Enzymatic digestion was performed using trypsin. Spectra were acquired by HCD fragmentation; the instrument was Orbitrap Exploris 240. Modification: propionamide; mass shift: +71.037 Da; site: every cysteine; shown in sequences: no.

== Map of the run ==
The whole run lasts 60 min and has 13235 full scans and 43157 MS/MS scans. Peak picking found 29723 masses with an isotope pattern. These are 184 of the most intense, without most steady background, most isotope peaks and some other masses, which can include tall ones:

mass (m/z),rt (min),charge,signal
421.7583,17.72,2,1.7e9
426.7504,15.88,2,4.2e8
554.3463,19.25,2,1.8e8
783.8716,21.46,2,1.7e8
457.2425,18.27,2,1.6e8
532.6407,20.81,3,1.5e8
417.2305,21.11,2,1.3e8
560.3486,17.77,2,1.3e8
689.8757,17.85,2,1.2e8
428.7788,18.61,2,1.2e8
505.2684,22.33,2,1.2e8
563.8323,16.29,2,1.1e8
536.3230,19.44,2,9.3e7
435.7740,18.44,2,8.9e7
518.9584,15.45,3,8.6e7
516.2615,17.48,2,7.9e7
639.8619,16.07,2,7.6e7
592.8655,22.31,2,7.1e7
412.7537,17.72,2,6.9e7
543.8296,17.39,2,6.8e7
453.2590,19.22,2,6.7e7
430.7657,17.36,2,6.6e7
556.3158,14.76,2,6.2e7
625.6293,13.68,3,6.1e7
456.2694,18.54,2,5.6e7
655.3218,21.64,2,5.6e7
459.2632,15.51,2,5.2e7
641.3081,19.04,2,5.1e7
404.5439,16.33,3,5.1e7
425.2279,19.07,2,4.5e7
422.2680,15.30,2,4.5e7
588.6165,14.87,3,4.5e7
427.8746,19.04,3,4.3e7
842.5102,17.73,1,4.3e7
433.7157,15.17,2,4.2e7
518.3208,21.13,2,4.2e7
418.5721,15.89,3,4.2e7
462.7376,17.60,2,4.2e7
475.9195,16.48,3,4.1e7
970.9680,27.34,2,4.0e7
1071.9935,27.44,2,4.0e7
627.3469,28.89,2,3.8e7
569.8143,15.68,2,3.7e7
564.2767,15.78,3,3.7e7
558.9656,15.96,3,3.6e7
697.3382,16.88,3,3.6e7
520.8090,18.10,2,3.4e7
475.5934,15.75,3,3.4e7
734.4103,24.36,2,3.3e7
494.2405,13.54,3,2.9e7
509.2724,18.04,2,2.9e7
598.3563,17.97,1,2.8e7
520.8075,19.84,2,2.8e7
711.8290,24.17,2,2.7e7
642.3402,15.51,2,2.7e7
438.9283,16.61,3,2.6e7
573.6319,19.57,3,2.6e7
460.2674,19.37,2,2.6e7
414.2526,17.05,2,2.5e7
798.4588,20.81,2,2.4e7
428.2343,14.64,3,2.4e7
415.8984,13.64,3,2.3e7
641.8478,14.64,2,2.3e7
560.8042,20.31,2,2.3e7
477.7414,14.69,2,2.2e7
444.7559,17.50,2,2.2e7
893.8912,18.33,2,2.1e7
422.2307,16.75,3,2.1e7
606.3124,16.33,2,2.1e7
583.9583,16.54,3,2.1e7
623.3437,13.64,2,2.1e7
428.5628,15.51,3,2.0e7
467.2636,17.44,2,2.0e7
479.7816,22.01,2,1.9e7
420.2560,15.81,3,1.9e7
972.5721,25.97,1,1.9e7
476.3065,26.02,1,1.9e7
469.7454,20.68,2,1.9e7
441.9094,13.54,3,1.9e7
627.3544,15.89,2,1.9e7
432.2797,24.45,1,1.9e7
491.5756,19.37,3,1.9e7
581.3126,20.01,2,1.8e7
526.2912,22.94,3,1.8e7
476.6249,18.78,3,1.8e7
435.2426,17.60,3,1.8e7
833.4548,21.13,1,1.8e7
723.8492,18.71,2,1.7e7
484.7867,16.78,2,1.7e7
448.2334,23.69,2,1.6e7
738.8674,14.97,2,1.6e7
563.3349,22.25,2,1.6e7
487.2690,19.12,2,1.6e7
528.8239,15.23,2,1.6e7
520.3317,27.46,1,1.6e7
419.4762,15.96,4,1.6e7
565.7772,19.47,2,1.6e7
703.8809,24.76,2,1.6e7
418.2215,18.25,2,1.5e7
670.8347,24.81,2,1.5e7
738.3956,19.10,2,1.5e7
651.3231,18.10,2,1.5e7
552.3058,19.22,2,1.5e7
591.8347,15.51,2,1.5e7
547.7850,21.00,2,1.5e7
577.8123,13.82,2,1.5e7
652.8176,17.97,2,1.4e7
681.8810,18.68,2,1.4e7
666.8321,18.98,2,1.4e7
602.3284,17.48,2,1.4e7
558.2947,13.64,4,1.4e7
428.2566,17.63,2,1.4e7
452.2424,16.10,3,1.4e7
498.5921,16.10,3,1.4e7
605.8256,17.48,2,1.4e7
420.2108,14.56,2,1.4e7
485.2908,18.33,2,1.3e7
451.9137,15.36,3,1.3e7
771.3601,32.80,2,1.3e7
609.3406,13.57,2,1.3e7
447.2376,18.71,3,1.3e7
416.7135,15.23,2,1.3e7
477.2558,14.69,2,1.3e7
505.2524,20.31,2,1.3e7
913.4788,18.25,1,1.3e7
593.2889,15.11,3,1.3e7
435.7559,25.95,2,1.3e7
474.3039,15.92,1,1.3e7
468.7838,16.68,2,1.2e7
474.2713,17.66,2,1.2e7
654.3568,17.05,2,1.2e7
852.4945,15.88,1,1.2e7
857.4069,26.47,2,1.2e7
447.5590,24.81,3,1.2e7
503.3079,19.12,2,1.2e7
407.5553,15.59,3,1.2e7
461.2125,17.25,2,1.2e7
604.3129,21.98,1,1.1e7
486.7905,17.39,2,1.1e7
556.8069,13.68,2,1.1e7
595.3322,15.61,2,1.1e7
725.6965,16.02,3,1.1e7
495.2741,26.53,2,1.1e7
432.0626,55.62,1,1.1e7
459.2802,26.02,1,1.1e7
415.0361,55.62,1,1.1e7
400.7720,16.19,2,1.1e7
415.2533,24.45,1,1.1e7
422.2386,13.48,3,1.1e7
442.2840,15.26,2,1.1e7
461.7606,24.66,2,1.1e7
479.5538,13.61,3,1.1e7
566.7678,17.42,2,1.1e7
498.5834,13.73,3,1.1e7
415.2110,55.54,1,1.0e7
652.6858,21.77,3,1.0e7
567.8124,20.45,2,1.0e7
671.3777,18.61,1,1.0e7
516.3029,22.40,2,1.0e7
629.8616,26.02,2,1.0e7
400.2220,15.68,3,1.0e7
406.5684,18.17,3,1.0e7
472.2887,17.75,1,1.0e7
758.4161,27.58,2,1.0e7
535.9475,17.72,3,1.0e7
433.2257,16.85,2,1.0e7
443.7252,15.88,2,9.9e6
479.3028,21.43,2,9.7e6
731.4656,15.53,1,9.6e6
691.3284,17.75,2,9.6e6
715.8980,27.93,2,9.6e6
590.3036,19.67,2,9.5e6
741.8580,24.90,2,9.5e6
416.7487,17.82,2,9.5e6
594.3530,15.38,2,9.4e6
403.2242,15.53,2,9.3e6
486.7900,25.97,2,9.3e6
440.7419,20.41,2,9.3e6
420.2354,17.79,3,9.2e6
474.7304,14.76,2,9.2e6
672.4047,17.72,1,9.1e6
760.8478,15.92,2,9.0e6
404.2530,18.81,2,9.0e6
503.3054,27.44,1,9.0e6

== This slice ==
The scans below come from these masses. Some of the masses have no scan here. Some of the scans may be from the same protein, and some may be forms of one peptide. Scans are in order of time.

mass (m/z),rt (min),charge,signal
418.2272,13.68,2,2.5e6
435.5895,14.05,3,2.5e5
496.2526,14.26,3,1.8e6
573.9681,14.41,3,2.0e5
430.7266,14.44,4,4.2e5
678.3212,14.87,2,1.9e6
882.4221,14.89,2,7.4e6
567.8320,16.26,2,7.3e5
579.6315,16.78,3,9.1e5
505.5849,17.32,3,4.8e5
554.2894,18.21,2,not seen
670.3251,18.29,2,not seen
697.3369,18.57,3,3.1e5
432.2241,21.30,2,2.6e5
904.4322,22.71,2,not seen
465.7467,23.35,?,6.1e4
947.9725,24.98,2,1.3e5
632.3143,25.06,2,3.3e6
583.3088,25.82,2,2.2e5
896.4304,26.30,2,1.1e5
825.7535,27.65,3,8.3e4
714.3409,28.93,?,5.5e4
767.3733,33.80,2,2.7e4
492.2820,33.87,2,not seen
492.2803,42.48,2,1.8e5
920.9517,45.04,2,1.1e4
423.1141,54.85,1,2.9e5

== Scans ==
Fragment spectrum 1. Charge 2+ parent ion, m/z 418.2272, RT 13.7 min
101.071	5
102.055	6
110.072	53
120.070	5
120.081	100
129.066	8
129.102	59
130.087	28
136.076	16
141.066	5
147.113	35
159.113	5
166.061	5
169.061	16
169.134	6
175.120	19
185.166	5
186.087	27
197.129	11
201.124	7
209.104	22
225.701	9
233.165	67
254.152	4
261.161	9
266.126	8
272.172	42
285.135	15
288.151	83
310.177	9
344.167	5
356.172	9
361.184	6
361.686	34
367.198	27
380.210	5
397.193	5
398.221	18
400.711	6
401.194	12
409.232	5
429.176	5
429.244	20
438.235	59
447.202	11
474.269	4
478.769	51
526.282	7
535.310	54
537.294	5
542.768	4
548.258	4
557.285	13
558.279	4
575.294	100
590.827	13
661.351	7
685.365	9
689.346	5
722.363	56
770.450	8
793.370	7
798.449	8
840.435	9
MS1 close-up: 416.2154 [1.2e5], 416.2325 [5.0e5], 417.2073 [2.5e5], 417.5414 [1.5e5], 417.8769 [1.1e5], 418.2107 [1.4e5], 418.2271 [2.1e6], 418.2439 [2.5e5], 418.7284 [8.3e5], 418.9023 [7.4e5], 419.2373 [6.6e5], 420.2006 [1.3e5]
Suggested sequence: LFHAGYK (confident, 99%)
Marked peaks: 147.113 (y1), 310.177 (y2), 367.198 (y3), 438.235 (y4), 575.294 (y5), 288.151 (y5++), 722.363 (y6), 361.686 (y6++), 261.161 (b2), 398.221 (b3), 526.282 (b5), 689.346 (b6), 129.102 (y1-H2O), 130.087 (y1-NH3), 380.210 (b3-H2O), 233.165 (a2), 661.351 (a6), 101.071 (internal-AG-CO), 129.066 (internal-AG), 209.104 (internal-HA), 266.126 (internal-HAG), 285.135 (internal-FH), 356.172 (internal-FHA), 110.072 (Imm-H), 120.081 (Imm-F), 136.076 (Imm-Y)

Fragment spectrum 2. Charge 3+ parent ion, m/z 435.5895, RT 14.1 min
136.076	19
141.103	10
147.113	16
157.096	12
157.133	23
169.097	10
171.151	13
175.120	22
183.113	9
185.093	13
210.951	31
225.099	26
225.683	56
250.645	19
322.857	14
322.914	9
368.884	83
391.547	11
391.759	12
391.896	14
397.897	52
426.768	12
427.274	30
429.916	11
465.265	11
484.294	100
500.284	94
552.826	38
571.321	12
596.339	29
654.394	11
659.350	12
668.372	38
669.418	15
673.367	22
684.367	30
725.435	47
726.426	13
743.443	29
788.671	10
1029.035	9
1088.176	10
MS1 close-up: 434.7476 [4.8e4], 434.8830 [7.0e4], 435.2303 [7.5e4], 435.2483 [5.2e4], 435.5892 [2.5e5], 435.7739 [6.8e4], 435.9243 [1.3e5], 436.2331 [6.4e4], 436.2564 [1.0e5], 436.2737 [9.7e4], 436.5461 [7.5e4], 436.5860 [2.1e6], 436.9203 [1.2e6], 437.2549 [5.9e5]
Suggested sequence: LSHNAIAGLRPR (confident, 99%)
Marked peaks: 175.120 (y1), 669.418 (y6), 391.759 (y7++), 427.274 (y8++), 484.294 (y9++), 552.826 (y10++), 368.884 (y10+++), 596.339 (y11++), 397.897 (y11+++), 183.113 (b2-H2O), 429.916 (precursor-NH3+++)

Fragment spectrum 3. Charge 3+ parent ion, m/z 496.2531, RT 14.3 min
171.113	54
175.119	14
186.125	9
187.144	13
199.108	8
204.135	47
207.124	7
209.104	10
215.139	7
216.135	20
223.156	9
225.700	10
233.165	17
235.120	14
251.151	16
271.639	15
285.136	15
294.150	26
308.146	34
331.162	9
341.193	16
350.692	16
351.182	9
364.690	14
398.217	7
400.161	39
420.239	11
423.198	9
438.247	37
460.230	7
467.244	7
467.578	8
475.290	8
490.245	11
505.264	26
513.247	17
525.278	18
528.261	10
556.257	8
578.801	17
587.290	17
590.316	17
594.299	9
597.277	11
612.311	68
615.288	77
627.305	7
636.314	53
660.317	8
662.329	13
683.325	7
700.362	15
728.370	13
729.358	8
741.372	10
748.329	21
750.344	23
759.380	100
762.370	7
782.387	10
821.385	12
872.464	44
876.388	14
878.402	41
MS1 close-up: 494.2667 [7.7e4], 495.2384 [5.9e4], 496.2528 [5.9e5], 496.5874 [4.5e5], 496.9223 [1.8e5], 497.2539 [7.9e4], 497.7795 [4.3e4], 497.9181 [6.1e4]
Suggested sequence: SKDFHLFSSPHGK (confident, 99%)
Marked peaks: 204.135 (y2), 341.193 (y3), 438.247 (y4), 525.278 (y5), 612.311 (y6), 759.380 (y7), 872.464 (y8), 505.264 (y9++), 578.801 (y10++), 636.314 (y11++), 700.362 (y12++), 467.244 (y12+++), 216.135 (b2), 331.162 (b3), 615.288 (b5), 308.146 (b5++), 728.370 (b6), 364.690 (b6++), 186.125 (y2-H2O), 420.239 (y4-H2O), 594.299 (y6-H2O), 741.372 (y7-H2O), 627.305 (y11-H2O++), 199.108 (b2-NH3), 597.277 (b5-H2O), 490.245 (precursor-H2O+++), 207.124 (internal-PH-CO), 223.156 (internal-HL-CO), 235.120 (internal-PH), 251.151 (internal-HL), 285.136 (internal-FH), 398.217 (internal-FHL), 400.161 (internal-DFH), 513.247 (internal-DFHL), 528.261 (internal-KDFH), 467.578 (y12+++ isotope)

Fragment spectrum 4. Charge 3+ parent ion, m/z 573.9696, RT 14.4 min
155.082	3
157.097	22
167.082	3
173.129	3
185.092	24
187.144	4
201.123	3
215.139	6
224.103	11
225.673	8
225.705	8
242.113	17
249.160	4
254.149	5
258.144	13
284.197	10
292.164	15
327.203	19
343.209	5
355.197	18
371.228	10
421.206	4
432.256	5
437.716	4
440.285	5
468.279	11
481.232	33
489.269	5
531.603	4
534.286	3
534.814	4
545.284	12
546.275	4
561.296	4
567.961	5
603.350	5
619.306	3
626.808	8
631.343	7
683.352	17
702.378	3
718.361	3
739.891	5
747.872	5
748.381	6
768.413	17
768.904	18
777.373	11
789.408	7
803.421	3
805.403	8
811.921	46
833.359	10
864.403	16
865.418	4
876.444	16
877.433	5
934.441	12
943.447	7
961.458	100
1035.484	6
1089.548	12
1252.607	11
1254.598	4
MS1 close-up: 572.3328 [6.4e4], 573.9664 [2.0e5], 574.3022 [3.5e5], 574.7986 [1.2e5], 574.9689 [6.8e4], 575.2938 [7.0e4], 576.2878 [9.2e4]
Suggested sequence: PSGILYKPSSEEERK (confident, 99%)
Marked peaks: 432.256 (y3), 561.296 (y4), 777.373 (y6), 864.403 (y7), 961.458 (y8), 481.232 (y8++), 1089.548 (y9), 545.284 (y9++), 1252.607 (y10), 626.808 (y10++), 683.352 (y11++), 739.891 (y12++), 768.413 (y13++), 811.921 (y14++), 185.092 (b2), 242.113 (b3), 355.197 (b4), 468.279 (b5), 631.343 (b6), 943.447 (y8-H2O), 167.082 (b2-H2O), 224.103 (b3-H2O), 157.097 (a2), 327.203 (a4), 440.285 (a5), 603.350 (a6), 567.961 (precursor-H2O+++), 258.144 (internal-SGI), 284.197 (internal-GIL), 292.164 (internal-YK), 371.228 (internal-SGIL)

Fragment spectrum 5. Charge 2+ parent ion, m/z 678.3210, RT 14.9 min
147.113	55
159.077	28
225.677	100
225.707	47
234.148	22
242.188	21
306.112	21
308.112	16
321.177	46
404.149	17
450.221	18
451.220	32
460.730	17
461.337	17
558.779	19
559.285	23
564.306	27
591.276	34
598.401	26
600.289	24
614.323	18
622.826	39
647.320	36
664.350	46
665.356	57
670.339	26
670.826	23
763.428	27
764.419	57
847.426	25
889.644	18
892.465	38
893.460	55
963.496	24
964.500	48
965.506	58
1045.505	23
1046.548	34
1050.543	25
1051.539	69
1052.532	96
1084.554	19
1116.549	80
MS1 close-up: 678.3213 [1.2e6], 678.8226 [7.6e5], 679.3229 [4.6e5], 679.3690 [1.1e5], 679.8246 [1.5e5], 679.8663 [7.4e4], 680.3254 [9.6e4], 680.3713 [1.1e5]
Suggested sequence: TGM[Oxidation]SAEVTIESSK (confident, 99%)
Marked peaks: 147.113 (y1), 234.148 (y2), 321.177 (y3), 450.221 (y4), 664.350 (y6), 763.428 (y7), 892.465 (y8), 963.496 (y9), 1050.543 (y10), 159.077 (b2), 306.112 (b3), 647.320 (y6-NH3)

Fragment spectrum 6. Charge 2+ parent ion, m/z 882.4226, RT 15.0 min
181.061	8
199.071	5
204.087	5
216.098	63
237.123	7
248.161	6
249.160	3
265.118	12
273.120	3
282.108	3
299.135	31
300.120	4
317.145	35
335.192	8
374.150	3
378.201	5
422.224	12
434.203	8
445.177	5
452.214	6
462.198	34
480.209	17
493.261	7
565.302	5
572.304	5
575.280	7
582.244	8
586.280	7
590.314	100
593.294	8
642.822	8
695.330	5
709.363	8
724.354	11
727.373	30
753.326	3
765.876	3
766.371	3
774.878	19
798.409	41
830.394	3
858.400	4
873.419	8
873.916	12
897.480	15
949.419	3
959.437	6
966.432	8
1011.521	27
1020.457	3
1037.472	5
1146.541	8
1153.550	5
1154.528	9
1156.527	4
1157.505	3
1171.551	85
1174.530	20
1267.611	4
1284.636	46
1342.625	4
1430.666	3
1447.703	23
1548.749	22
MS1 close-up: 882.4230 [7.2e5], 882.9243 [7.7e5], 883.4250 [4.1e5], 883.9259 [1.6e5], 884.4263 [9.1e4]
Suggested sequence: SQTYVCNVAHPASSTK (leaning, 75%)
Marked peaks: 248.161 (y2), 335.192 (y3), 422.224 (y4), 493.261 (y5), 590.314 (y6), 727.373 (y7), 798.409 (y8), 897.480 (y9), 1011.521 (y10), 593.294 (y11++), 1284.636 (y12), 642.822 (y12++), 1447.703 (y13), 724.354 (y13++), 1548.749 (y14), 774.878 (y14++), 216.098 (b2), 317.145 (b3), 480.209 (b4), 753.326 (b6), 966.432 (b8), 1037.472 (b9), 1174.530 (b10), 1342.625 (b12), 572.304 (y6-H2O), 709.363 (y7-H2O), 1267.611 (y12-NH3), 1430.666 (y13-NH3), 765.876 (y14-H2O++), 766.371 (y14-NH3++), 830.394 (y15-NH3++), 199.071 (b2-NH3), 299.135 (b3-H2O), 300.120 (b3-NH3), 462.198 (b4-H2O), 1156.527 (b10-H2O), 1157.505 (b10-NH3), 452.214 (a4), 1146.541 (a10), 873.419 (precursor-H2O++), 873.916 (precursor-NH3++), 237.123 (internal-TY-CO), 265.118 (internal-TY)

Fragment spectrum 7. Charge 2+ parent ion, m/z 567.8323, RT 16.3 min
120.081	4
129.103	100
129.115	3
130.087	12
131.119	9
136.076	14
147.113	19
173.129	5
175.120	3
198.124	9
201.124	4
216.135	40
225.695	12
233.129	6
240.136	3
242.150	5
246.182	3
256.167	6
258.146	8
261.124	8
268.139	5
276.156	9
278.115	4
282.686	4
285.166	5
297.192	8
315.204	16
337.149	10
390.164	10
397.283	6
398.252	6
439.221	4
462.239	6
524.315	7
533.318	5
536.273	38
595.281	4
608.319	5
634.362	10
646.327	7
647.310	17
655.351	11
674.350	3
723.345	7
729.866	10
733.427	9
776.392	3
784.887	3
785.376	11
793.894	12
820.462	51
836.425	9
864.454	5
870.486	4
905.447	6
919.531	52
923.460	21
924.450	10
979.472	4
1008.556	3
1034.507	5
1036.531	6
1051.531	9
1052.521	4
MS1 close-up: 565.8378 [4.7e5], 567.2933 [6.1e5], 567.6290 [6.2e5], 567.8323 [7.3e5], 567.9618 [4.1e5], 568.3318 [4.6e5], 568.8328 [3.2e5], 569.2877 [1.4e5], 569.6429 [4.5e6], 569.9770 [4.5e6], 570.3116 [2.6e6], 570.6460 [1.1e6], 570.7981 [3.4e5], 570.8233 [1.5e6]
Suggested sequence: SKVSVTCLVK (confident, 99%)
Marked peaks: 147.113 (y1), 246.182 (y2), 533.318 (y4), 634.362 (y5), 733.427 (y6), 820.462 (y7), 919.531 (y8), 524.315 (y9++), 216.135 (b2), 315.204 (b3), 776.392 (b7), 129.103 (y1-H2O), 130.087 (y1-NH3), 198.124 (b2-H2O), 297.192 (b3-H2O), 242.150 (b5-H2O++)

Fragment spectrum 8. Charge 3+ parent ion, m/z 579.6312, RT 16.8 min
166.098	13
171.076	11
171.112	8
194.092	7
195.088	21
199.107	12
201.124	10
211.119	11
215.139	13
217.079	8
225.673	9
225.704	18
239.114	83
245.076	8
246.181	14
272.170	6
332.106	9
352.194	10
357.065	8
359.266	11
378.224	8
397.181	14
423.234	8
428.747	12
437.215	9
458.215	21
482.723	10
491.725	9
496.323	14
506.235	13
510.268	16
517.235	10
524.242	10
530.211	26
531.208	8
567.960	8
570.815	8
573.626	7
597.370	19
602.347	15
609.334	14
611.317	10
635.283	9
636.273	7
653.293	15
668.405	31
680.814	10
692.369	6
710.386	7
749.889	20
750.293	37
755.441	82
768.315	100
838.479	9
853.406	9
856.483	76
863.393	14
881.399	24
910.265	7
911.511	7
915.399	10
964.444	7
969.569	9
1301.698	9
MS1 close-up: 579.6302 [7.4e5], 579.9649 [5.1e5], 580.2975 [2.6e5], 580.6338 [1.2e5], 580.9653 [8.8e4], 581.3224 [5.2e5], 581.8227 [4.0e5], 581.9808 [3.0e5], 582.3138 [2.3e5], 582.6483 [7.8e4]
Suggested sequence: HTPTSEDLTSATHIVK (confident, 99%)
Marked peaks: 246.181 (y2), 359.266 (y3), 496.323 (y4), 597.370 (y5), 668.405 (y6), 755.441 (y7), 378.224 (y7++), 856.483 (y8), 428.747 (y8++), 969.569 (y9), 749.889 (y14++), 239.114 (b2), 437.215 (b4), 524.242 (b5), 653.293 (b6), 768.315 (b7), 881.399 (b8), 491.725 (b9++), 838.479 (y8-H2O), 506.235 (b5-H2O), 635.283 (b6-H2O), 863.393 (b8-H2O), 964.444 (b9-H2O), 482.723 (b9-H2O++), 680.814 (b13-H2O++), 211.119 (a2), 853.406 (a8), 573.626 (precursor-H2O+++), 171.112 (internal-TP-CO), 199.107 (internal-TP), 215.139 (internal-LT), 245.076 (internal-ED), 332.106 (internal-SED), 397.181 (internal-SATH), 423.234 (internal-ATHI), 530.211 (internal-PTSED)

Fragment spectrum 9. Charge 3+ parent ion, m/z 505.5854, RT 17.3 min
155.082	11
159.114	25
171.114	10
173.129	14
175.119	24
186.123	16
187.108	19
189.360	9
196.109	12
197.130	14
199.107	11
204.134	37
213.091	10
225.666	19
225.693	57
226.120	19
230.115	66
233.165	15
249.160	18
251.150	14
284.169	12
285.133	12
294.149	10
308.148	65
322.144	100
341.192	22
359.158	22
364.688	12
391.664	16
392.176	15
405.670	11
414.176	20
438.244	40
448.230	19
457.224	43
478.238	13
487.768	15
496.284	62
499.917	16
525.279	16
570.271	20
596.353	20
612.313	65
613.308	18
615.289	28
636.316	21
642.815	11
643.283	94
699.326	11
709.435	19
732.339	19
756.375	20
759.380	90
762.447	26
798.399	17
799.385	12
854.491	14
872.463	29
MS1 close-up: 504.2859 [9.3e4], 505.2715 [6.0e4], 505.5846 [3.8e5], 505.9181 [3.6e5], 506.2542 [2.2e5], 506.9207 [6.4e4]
Relative to scan 3, the neutral mass is about 28.00 Da heavier. The peaks in common include that scan's y2, y3, y4, y5, y6, y7, y8 and y11++. Moved by the same mass, divided by the ion's charge: that scan's b3 to 359.158, b5 to 643.283, b5++ to 322.144, b6 to 756.375.
Suggested sequence: [Formyl]-SKDFHLFSSPHGK (fairly confident, 90%)
Marked peaks: 204.134 (y2), 341.192 (y3), 438.244 (y4), 525.279 (y5), 612.313 (y6), 759.380 (y7), 872.463 (y8), 636.316 (y11++), 359.158 (b3), 643.283 (b5), 322.144 (b5++), 756.375 (b6), 186.123 (y2-H2O), 187.108 (y2-NH3), 226.120 (b2-H2O), 615.289 (a5), 499.917 (precursor-NH3+++), 251.150 (internal-HL), 285.133 (internal-FH)

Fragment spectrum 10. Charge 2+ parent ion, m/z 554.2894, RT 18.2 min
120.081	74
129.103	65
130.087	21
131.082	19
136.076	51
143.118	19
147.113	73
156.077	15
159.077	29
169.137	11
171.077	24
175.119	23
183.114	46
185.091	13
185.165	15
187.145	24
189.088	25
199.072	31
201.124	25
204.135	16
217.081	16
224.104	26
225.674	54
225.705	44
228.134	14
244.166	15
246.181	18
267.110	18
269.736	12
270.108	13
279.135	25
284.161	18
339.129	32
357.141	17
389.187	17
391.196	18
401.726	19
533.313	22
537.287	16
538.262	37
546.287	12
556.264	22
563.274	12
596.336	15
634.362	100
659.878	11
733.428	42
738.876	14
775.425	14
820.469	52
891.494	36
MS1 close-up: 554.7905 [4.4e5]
Suggested sequence: ESASVTCLVK (confident, 99%)
Marked peaks: 147.113 (y1), 246.181 (y2), 533.313 (y4), 634.362 (y5), 733.428 (y6), 820.469 (y7), 891.494 (y8), 217.081 (b2), 129.103 (y1-H2O), 130.087 (y1-NH3), 401.726 (y7-H2O++), 199.072 (b2-H2O), 270.108 (b3-H2O), 357.141 (b4-H2O), 189.088 (a2), 389.187 (internal-TCL)

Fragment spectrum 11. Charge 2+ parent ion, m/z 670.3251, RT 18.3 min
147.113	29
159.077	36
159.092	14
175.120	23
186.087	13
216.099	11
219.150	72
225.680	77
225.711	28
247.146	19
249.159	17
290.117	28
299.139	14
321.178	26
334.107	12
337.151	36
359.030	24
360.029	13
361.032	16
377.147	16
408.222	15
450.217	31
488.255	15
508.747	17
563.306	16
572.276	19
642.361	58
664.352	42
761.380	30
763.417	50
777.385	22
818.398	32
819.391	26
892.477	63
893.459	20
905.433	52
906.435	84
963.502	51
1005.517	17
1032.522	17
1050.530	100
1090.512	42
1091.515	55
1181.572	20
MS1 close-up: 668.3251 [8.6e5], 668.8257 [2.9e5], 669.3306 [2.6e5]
Compared with scan 5, this peptide measures about 15.99 Da lighter. The peaks in common include scan 5's b2, y1, y3, y4, y6, y7, y9 and y10. Shifted by that mass: that scan's b3 to 290.117.
Suggested sequence: TGMSAEVTIESSK (confident, 99%)
Marked peaks: 147.113 (y1), 321.178 (y3), 450.217 (y4), 563.306 (y5), 664.352 (y6), 763.417 (y7), 963.502 (y9), 1050.530 (y10), 1181.572 (y11), 159.077 (b2), 290.117 (b3), 377.147 (b4), 1032.522 (y10-H2O)

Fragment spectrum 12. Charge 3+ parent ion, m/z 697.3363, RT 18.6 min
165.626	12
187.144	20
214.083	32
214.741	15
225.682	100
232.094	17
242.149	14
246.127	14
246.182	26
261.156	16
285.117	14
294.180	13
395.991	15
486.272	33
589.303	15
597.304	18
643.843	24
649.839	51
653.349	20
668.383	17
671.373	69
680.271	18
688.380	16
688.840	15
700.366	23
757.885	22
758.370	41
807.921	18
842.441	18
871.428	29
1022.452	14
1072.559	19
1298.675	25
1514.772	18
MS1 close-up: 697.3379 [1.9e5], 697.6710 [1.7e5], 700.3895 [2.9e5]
Suggested sequence: SGSACVDTPEEGYHAVAVVK (fairly confident, 90%)
Marked peaks: 246.182 (y2), 1072.559 (y10), 1298.675 (y12), 649.839 (y12++), 700.366 (y13++), 1514.772 (y14), 757.885 (y14++), 232.094 (b3), 214.083 (b3-H2O), 285.117 (b4-H2O), 242.149 (internal-AVA)

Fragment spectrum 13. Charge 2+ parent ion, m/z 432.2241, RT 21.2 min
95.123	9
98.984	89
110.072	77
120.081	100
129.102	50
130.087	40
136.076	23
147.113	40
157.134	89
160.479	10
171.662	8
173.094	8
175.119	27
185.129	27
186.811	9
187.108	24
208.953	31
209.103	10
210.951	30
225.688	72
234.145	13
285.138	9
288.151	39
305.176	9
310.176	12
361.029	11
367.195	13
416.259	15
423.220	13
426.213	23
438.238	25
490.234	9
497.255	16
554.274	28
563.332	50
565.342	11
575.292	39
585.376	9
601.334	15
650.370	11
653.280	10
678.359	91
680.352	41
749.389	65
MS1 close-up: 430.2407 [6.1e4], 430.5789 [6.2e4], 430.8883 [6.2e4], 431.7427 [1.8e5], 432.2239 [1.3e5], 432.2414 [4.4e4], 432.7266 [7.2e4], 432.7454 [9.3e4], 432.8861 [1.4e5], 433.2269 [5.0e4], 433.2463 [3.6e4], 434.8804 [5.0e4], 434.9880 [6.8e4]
Relative to scan 1, the neutral mass is about 27.99 Da heavier. The peaks in common include that scan's y1, y2, y3, y4, y5 and y5++. Shifted by that mass: scan 1's b3 to 426.213, b5 to 554.274.
Suggested sequence: [Formyl]-LFHAGYK (fairly confident, 85%)
Marked peaks: 147.113 (y1), 310.176 (y2), 367.195 (y3), 438.238 (y4), 575.292 (y5), 288.151 (y5++), 426.213 (b3), 497.255 (b4), 554.274 (b5), 129.102 (y1-H2O), 130.087 (y1-NH3), 423.220 (precursor-H2O++), 110.072 (Imm-H), 120.081 (Imm-F), 136.076 (Imm-Y)

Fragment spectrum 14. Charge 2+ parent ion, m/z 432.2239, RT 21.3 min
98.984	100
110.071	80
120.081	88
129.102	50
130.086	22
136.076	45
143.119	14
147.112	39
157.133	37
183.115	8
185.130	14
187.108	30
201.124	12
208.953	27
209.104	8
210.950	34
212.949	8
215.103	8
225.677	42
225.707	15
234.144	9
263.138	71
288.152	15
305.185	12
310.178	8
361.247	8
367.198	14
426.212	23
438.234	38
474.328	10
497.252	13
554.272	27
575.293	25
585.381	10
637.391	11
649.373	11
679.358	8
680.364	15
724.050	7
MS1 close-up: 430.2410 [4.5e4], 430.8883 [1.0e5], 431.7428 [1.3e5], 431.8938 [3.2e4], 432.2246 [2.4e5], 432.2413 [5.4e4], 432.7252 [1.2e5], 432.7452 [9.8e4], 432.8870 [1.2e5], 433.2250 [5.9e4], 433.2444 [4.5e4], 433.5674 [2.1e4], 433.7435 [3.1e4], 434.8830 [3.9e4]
The same precursor as scan 13 and at about the same time. The peaks in common include scan 13's b4, b5, y1, y2, y3, y4, y5 and y5++.
Suggested sequence: [Formyl]-LFHAGYK (fairly confident, 85%)
Marked peaks: 147.112 (y1), 310.178 (y2), 367.198 (y3), 438.234 (y4), 575.293 (y5), 288.152 (y5++), 426.212 (b3), 497.252 (b4), 554.272 (b5), 129.102 (y1-H2O), 130.086 (y1-NH3), 209.104 (internal-HA), 110.071 (Imm-H), 120.081 (Imm-F), 136.076 (Imm-Y)

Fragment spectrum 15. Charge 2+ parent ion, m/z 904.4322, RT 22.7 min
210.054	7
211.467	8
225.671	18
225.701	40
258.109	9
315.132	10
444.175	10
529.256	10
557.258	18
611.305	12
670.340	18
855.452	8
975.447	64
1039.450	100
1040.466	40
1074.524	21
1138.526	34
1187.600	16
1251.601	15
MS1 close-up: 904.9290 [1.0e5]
Suggested sequence: GEQELLVPM[Oxidation]SSAYPDR (fairly confident, 90%)
Marked peaks: 1039.450 (y9), 1138.526 (y10), 1251.601 (y11), 315.132 (b3), 444.175 (b4), 557.258 (b5), 670.340 (b6), 1074.524 (y10-CH4SO), 1187.600 (y11-CH4SO), 258.109 (internal-EQ)

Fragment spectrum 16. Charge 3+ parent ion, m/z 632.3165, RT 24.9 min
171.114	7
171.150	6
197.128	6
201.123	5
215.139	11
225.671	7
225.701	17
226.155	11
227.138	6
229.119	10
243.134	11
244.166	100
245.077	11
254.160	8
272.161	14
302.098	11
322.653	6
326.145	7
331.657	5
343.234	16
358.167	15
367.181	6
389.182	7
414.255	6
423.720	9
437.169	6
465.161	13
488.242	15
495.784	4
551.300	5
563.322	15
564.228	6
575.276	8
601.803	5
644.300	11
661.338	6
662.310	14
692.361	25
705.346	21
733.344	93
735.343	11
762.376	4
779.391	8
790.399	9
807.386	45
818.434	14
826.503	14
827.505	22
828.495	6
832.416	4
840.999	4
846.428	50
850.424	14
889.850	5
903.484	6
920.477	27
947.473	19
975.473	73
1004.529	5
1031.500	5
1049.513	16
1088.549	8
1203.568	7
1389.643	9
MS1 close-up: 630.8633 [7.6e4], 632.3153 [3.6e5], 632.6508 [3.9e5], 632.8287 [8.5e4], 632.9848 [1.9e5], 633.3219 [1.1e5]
Suggested sequence: RPCFSALELDEGYVPK (confident, 99%)
Marked peaks: 244.166 (y2), 343.234 (y3), 563.322 (y5), 692.361 (y6), 807.386 (y7), 920.477 (y8), 1049.513 (y9), 254.160 (b2), 575.276 (b4), 662.310 (b5), 331.657 (b5++), 733.344 (b6), 367.181 (b6++), 846.428 (b7), 423.720 (b7++), 975.473 (b8), 488.242 (b8++), 1088.549 (b9), 1203.568 (b10), 1389.643 (b12), 226.155 (y2-H2O), 227.138 (y2-NH3), 1031.500 (y9-H2O), 644.300 (b5-H2O), 322.653 (b5-H2O++), 358.167 (b6-H2O++), 705.346 (a6), 818.434 (a7), 947.473 (a8), 197.128 (internal-VP), 201.123 (internal-LD-CO), 215.139 (internal-LE-CO), 229.119 (internal-LD), 243.134 (internal-LE), 245.077 (internal-DE), 272.161 (internal-SAL), 302.098 (internal-DEG), 465.161 (internal-DEGY)

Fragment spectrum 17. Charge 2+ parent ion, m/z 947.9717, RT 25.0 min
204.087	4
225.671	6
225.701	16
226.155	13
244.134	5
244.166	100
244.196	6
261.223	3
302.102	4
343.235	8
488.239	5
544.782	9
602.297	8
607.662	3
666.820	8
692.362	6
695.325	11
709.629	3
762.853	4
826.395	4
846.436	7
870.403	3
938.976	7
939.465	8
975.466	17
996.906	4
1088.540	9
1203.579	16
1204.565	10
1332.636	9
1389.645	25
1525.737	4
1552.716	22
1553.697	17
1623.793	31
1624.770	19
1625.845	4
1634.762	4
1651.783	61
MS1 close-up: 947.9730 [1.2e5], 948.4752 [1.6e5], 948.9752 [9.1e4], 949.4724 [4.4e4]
Same neutral mass as scan 16, in a different charge state and at about the same time. Recurring here: scan 16's b7, b8, b8++, b10, b12, y2, y3 and y6.
Suggested sequence: RPCFSALELDEGYVPK (confident, 99%)
Marked peaks: 244.166 (y2), 343.235 (y3), 692.362 (y6), 846.436 (b7), 975.466 (b8), 488.239 (b8++), 544.782 (b9++), 1203.579 (b10), 602.297 (b10++), 1332.636 (b11), 666.820 (b11++), 1389.645 (b12), 695.325 (b12++), 1552.716 (b13), 1651.783 (b14), 826.395 (b14++), 226.155 (y2-H2O), 1623.793 (y14-H2O), 1624.770 (y14-NH3), 1634.762 (b14-NH3), 938.976 (precursor-H2O++), 939.465 (precursor-NH3++)

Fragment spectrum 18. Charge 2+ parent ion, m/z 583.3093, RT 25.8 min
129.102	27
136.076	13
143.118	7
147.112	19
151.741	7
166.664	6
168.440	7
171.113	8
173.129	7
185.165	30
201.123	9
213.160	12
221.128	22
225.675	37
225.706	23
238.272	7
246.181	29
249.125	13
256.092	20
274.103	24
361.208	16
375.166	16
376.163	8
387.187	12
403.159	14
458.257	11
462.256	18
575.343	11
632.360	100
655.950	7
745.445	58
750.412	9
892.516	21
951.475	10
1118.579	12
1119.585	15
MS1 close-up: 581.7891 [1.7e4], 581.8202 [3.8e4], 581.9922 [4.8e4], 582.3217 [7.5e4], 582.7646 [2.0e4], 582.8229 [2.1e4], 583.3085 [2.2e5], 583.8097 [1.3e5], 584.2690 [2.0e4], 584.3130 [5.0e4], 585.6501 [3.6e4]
Suggested sequence: GDTFLGITDVK (confident, 99%)
Marked peaks: 147.112 (y1), 246.181 (y2), 361.208 (y3), 462.256 (y4), 575.343 (y5), 632.360 (y6), 745.445 (y7), 892.516 (y8), 274.103 (b3), 129.102 (y1-H2O), 256.092 (b3-H2O), 403.159 (b4-H2O), 143.118 (internal-LG-CO), 171.113 (internal-LG), 221.128 (internal-TF-CO), 249.125 (internal-TF), 387.187 (internal-GITD)

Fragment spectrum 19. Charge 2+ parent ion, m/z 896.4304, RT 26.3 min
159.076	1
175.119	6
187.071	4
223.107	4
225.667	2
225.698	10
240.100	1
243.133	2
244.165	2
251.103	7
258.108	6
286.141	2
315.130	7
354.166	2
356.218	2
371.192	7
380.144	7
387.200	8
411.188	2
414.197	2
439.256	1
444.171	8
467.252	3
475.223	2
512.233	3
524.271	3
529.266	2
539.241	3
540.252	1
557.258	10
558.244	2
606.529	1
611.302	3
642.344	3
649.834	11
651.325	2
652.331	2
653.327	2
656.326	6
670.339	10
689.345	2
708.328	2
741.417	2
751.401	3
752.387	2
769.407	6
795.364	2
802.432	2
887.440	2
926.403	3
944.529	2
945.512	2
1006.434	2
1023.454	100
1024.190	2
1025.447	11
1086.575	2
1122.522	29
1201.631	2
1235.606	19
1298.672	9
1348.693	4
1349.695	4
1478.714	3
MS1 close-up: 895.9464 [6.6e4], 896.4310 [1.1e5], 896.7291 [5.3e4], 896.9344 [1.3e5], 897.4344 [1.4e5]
Relative to scan 15, the neutral mass is about 16.00 Da lighter. Shared peaks include that scan's b3, b4, b5 and b6. Shifted by that mass: scan 15's y9 to 1023.454, y10 to 1122.522, y11 to 1235.606.
Suggested sequence: GEQELLVPMSSAYPDR (confident, 99%)
Marked peaks: 175.119 (y1), 387.200 (y3), 708.328 (y6), 795.364 (y7), 926.403 (y8), 1023.454 (y9), 512.233 (y9++), 1122.522 (y10), 1235.606 (y11), 1348.693 (y12), 187.071 (b2), 315.130 (b3), 444.171 (b4), 557.258 (b5), 670.339 (b6), 769.407 (b7), 1006.434 (y9-NH3), 539.241 (b5-H2O), 652.331 (b6-H2O), 751.401 (b7-H2O), 752.387 (b7-NH3), 159.076 (a2), 642.344 (a6), 741.417 (a7), 243.133 (internal-EL), 258.108 (internal-EQ), 356.218 (internal-ELL), 371.192 (internal-QEL), 1349.695 (y12 isotope)

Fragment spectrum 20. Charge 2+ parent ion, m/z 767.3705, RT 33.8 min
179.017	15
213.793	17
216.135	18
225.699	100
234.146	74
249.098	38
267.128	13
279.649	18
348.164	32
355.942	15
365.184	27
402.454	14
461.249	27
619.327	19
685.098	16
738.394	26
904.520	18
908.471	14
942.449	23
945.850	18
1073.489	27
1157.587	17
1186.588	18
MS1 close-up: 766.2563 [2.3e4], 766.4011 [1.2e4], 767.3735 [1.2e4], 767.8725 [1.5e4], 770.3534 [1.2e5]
Suggested sequence: [Gln->pyro-Glu]-QHVLMFAVFDESK (fairly confident, 90%)
Marked peaks: 234.146 (y2), 942.449 (y8), 1073.489 (y9), 1186.588 (y10), 249.098 (b2), 348.164 (b3), 461.249 (b4), 216.135 (y2-H2O)

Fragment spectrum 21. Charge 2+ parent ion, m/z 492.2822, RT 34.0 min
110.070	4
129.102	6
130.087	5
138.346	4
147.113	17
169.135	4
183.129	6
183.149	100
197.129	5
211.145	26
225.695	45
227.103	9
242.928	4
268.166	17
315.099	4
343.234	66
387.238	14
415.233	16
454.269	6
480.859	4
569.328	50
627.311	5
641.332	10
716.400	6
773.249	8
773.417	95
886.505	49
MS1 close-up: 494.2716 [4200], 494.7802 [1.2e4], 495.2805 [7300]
Suggested sequence: PLGFPEPVK (confident, 99%)
Marked peaks: 147.113 (y1), 343.234 (y3), 569.328 (y5), 716.400 (y6), 773.417 (y7), 886.505 (y8), 211.145 (b2), 268.166 (b3), 415.233 (b4), 641.332 (b6), 129.102 (y1-H2O), 130.087 (y1-NH3), 454.269 (y4-H2O), 183.149 (a2), 387.238 (a4), 169.135 (internal-PV-CO), 197.129 (internal-PV), 227.103 (internal-PE)

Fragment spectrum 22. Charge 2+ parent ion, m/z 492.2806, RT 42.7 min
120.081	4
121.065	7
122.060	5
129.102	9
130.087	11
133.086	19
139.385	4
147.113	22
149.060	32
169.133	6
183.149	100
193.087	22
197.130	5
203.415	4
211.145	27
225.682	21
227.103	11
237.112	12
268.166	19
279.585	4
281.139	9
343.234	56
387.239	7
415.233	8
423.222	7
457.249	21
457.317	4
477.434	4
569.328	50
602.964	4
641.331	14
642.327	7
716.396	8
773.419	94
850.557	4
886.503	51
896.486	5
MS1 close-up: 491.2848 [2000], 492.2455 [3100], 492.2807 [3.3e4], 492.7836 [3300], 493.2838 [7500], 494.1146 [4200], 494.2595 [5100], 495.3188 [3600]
The same precursor as scan 21, but 9 min later. The peaks in common include scan 21's b4, b6, y1, y3, y5, y6, y7 and y8.
Suggested sequence: PLGFPEPVK (confident, 99%)
Marked peaks: 147.113 (y1), 343.234 (y3), 569.328 (y5), 716.396 (y6), 773.419 (y7), 886.503 (y8), 211.145 (b2), 268.166 (b3), 415.233 (b4), 641.331 (b6), 129.102 (y1-H2O), 130.087 (y1-NH3), 183.149 (a2), 387.239 (a4), 169.133 (internal-PV-CO), 197.130 (internal-PV), 227.103 (internal-PE), 423.222 (internal-PEPV), 120.081 (Imm-F)

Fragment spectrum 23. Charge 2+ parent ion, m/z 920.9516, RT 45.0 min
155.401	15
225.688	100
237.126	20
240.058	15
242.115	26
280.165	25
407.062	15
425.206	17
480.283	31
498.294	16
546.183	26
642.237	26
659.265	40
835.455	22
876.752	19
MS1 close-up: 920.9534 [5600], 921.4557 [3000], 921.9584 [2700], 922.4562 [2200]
Suggested sequence: NDSDNIFLSPLSISTAF (fairly confident, 90%)
Marked peaks: 237.126 (y2), 425.206 (y4), 835.455 (y8), 546.183 (b5), 659.265 (b6), 642.237 (b6-NH3), 498.294 (internal-PLSIS)

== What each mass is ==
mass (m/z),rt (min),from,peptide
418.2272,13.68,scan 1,LFHAGYK
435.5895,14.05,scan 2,LSHNAIAGLRPR
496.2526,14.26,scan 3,SKDFHLFSSPHGK
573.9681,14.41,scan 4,PSGILYKPSSEEERK
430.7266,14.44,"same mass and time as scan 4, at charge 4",PSGILYKPSSEEERK
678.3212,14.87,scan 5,TGM[Oxidation]SAEVTIESSK
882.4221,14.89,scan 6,SQTYVCNVAHPASSTK (uncertain)
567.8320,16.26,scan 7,SKVSVTCLVK
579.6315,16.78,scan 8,HTPTSEDLTSATHIVK
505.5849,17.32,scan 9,[Formyl]-SKDFHLFSSPHGK
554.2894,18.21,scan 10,ESASVTCLVK
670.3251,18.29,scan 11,TGMSAEVTIESSK
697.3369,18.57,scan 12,SGSACVDTPEEGYHAVAVVK
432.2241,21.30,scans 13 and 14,[Formyl]-LFHAGYK
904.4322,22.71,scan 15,GEQELLVPM[Oxidation]SSAYPDR
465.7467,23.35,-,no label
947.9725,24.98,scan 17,RPCFSALELDEGYVPK
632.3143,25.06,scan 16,RPCFSALELDEGYVPK
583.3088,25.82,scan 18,GDTFLGITDVK
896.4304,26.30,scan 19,GEQELLVPMSSAYPDR
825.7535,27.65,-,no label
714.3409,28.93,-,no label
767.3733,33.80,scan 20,[Gln->pyro-Glu]-QHVLMFAVFDESK
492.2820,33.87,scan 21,PLGFPEPVK
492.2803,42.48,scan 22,PLGFPEPVK
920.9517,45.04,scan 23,NDSDNIFLSPLSISTAF
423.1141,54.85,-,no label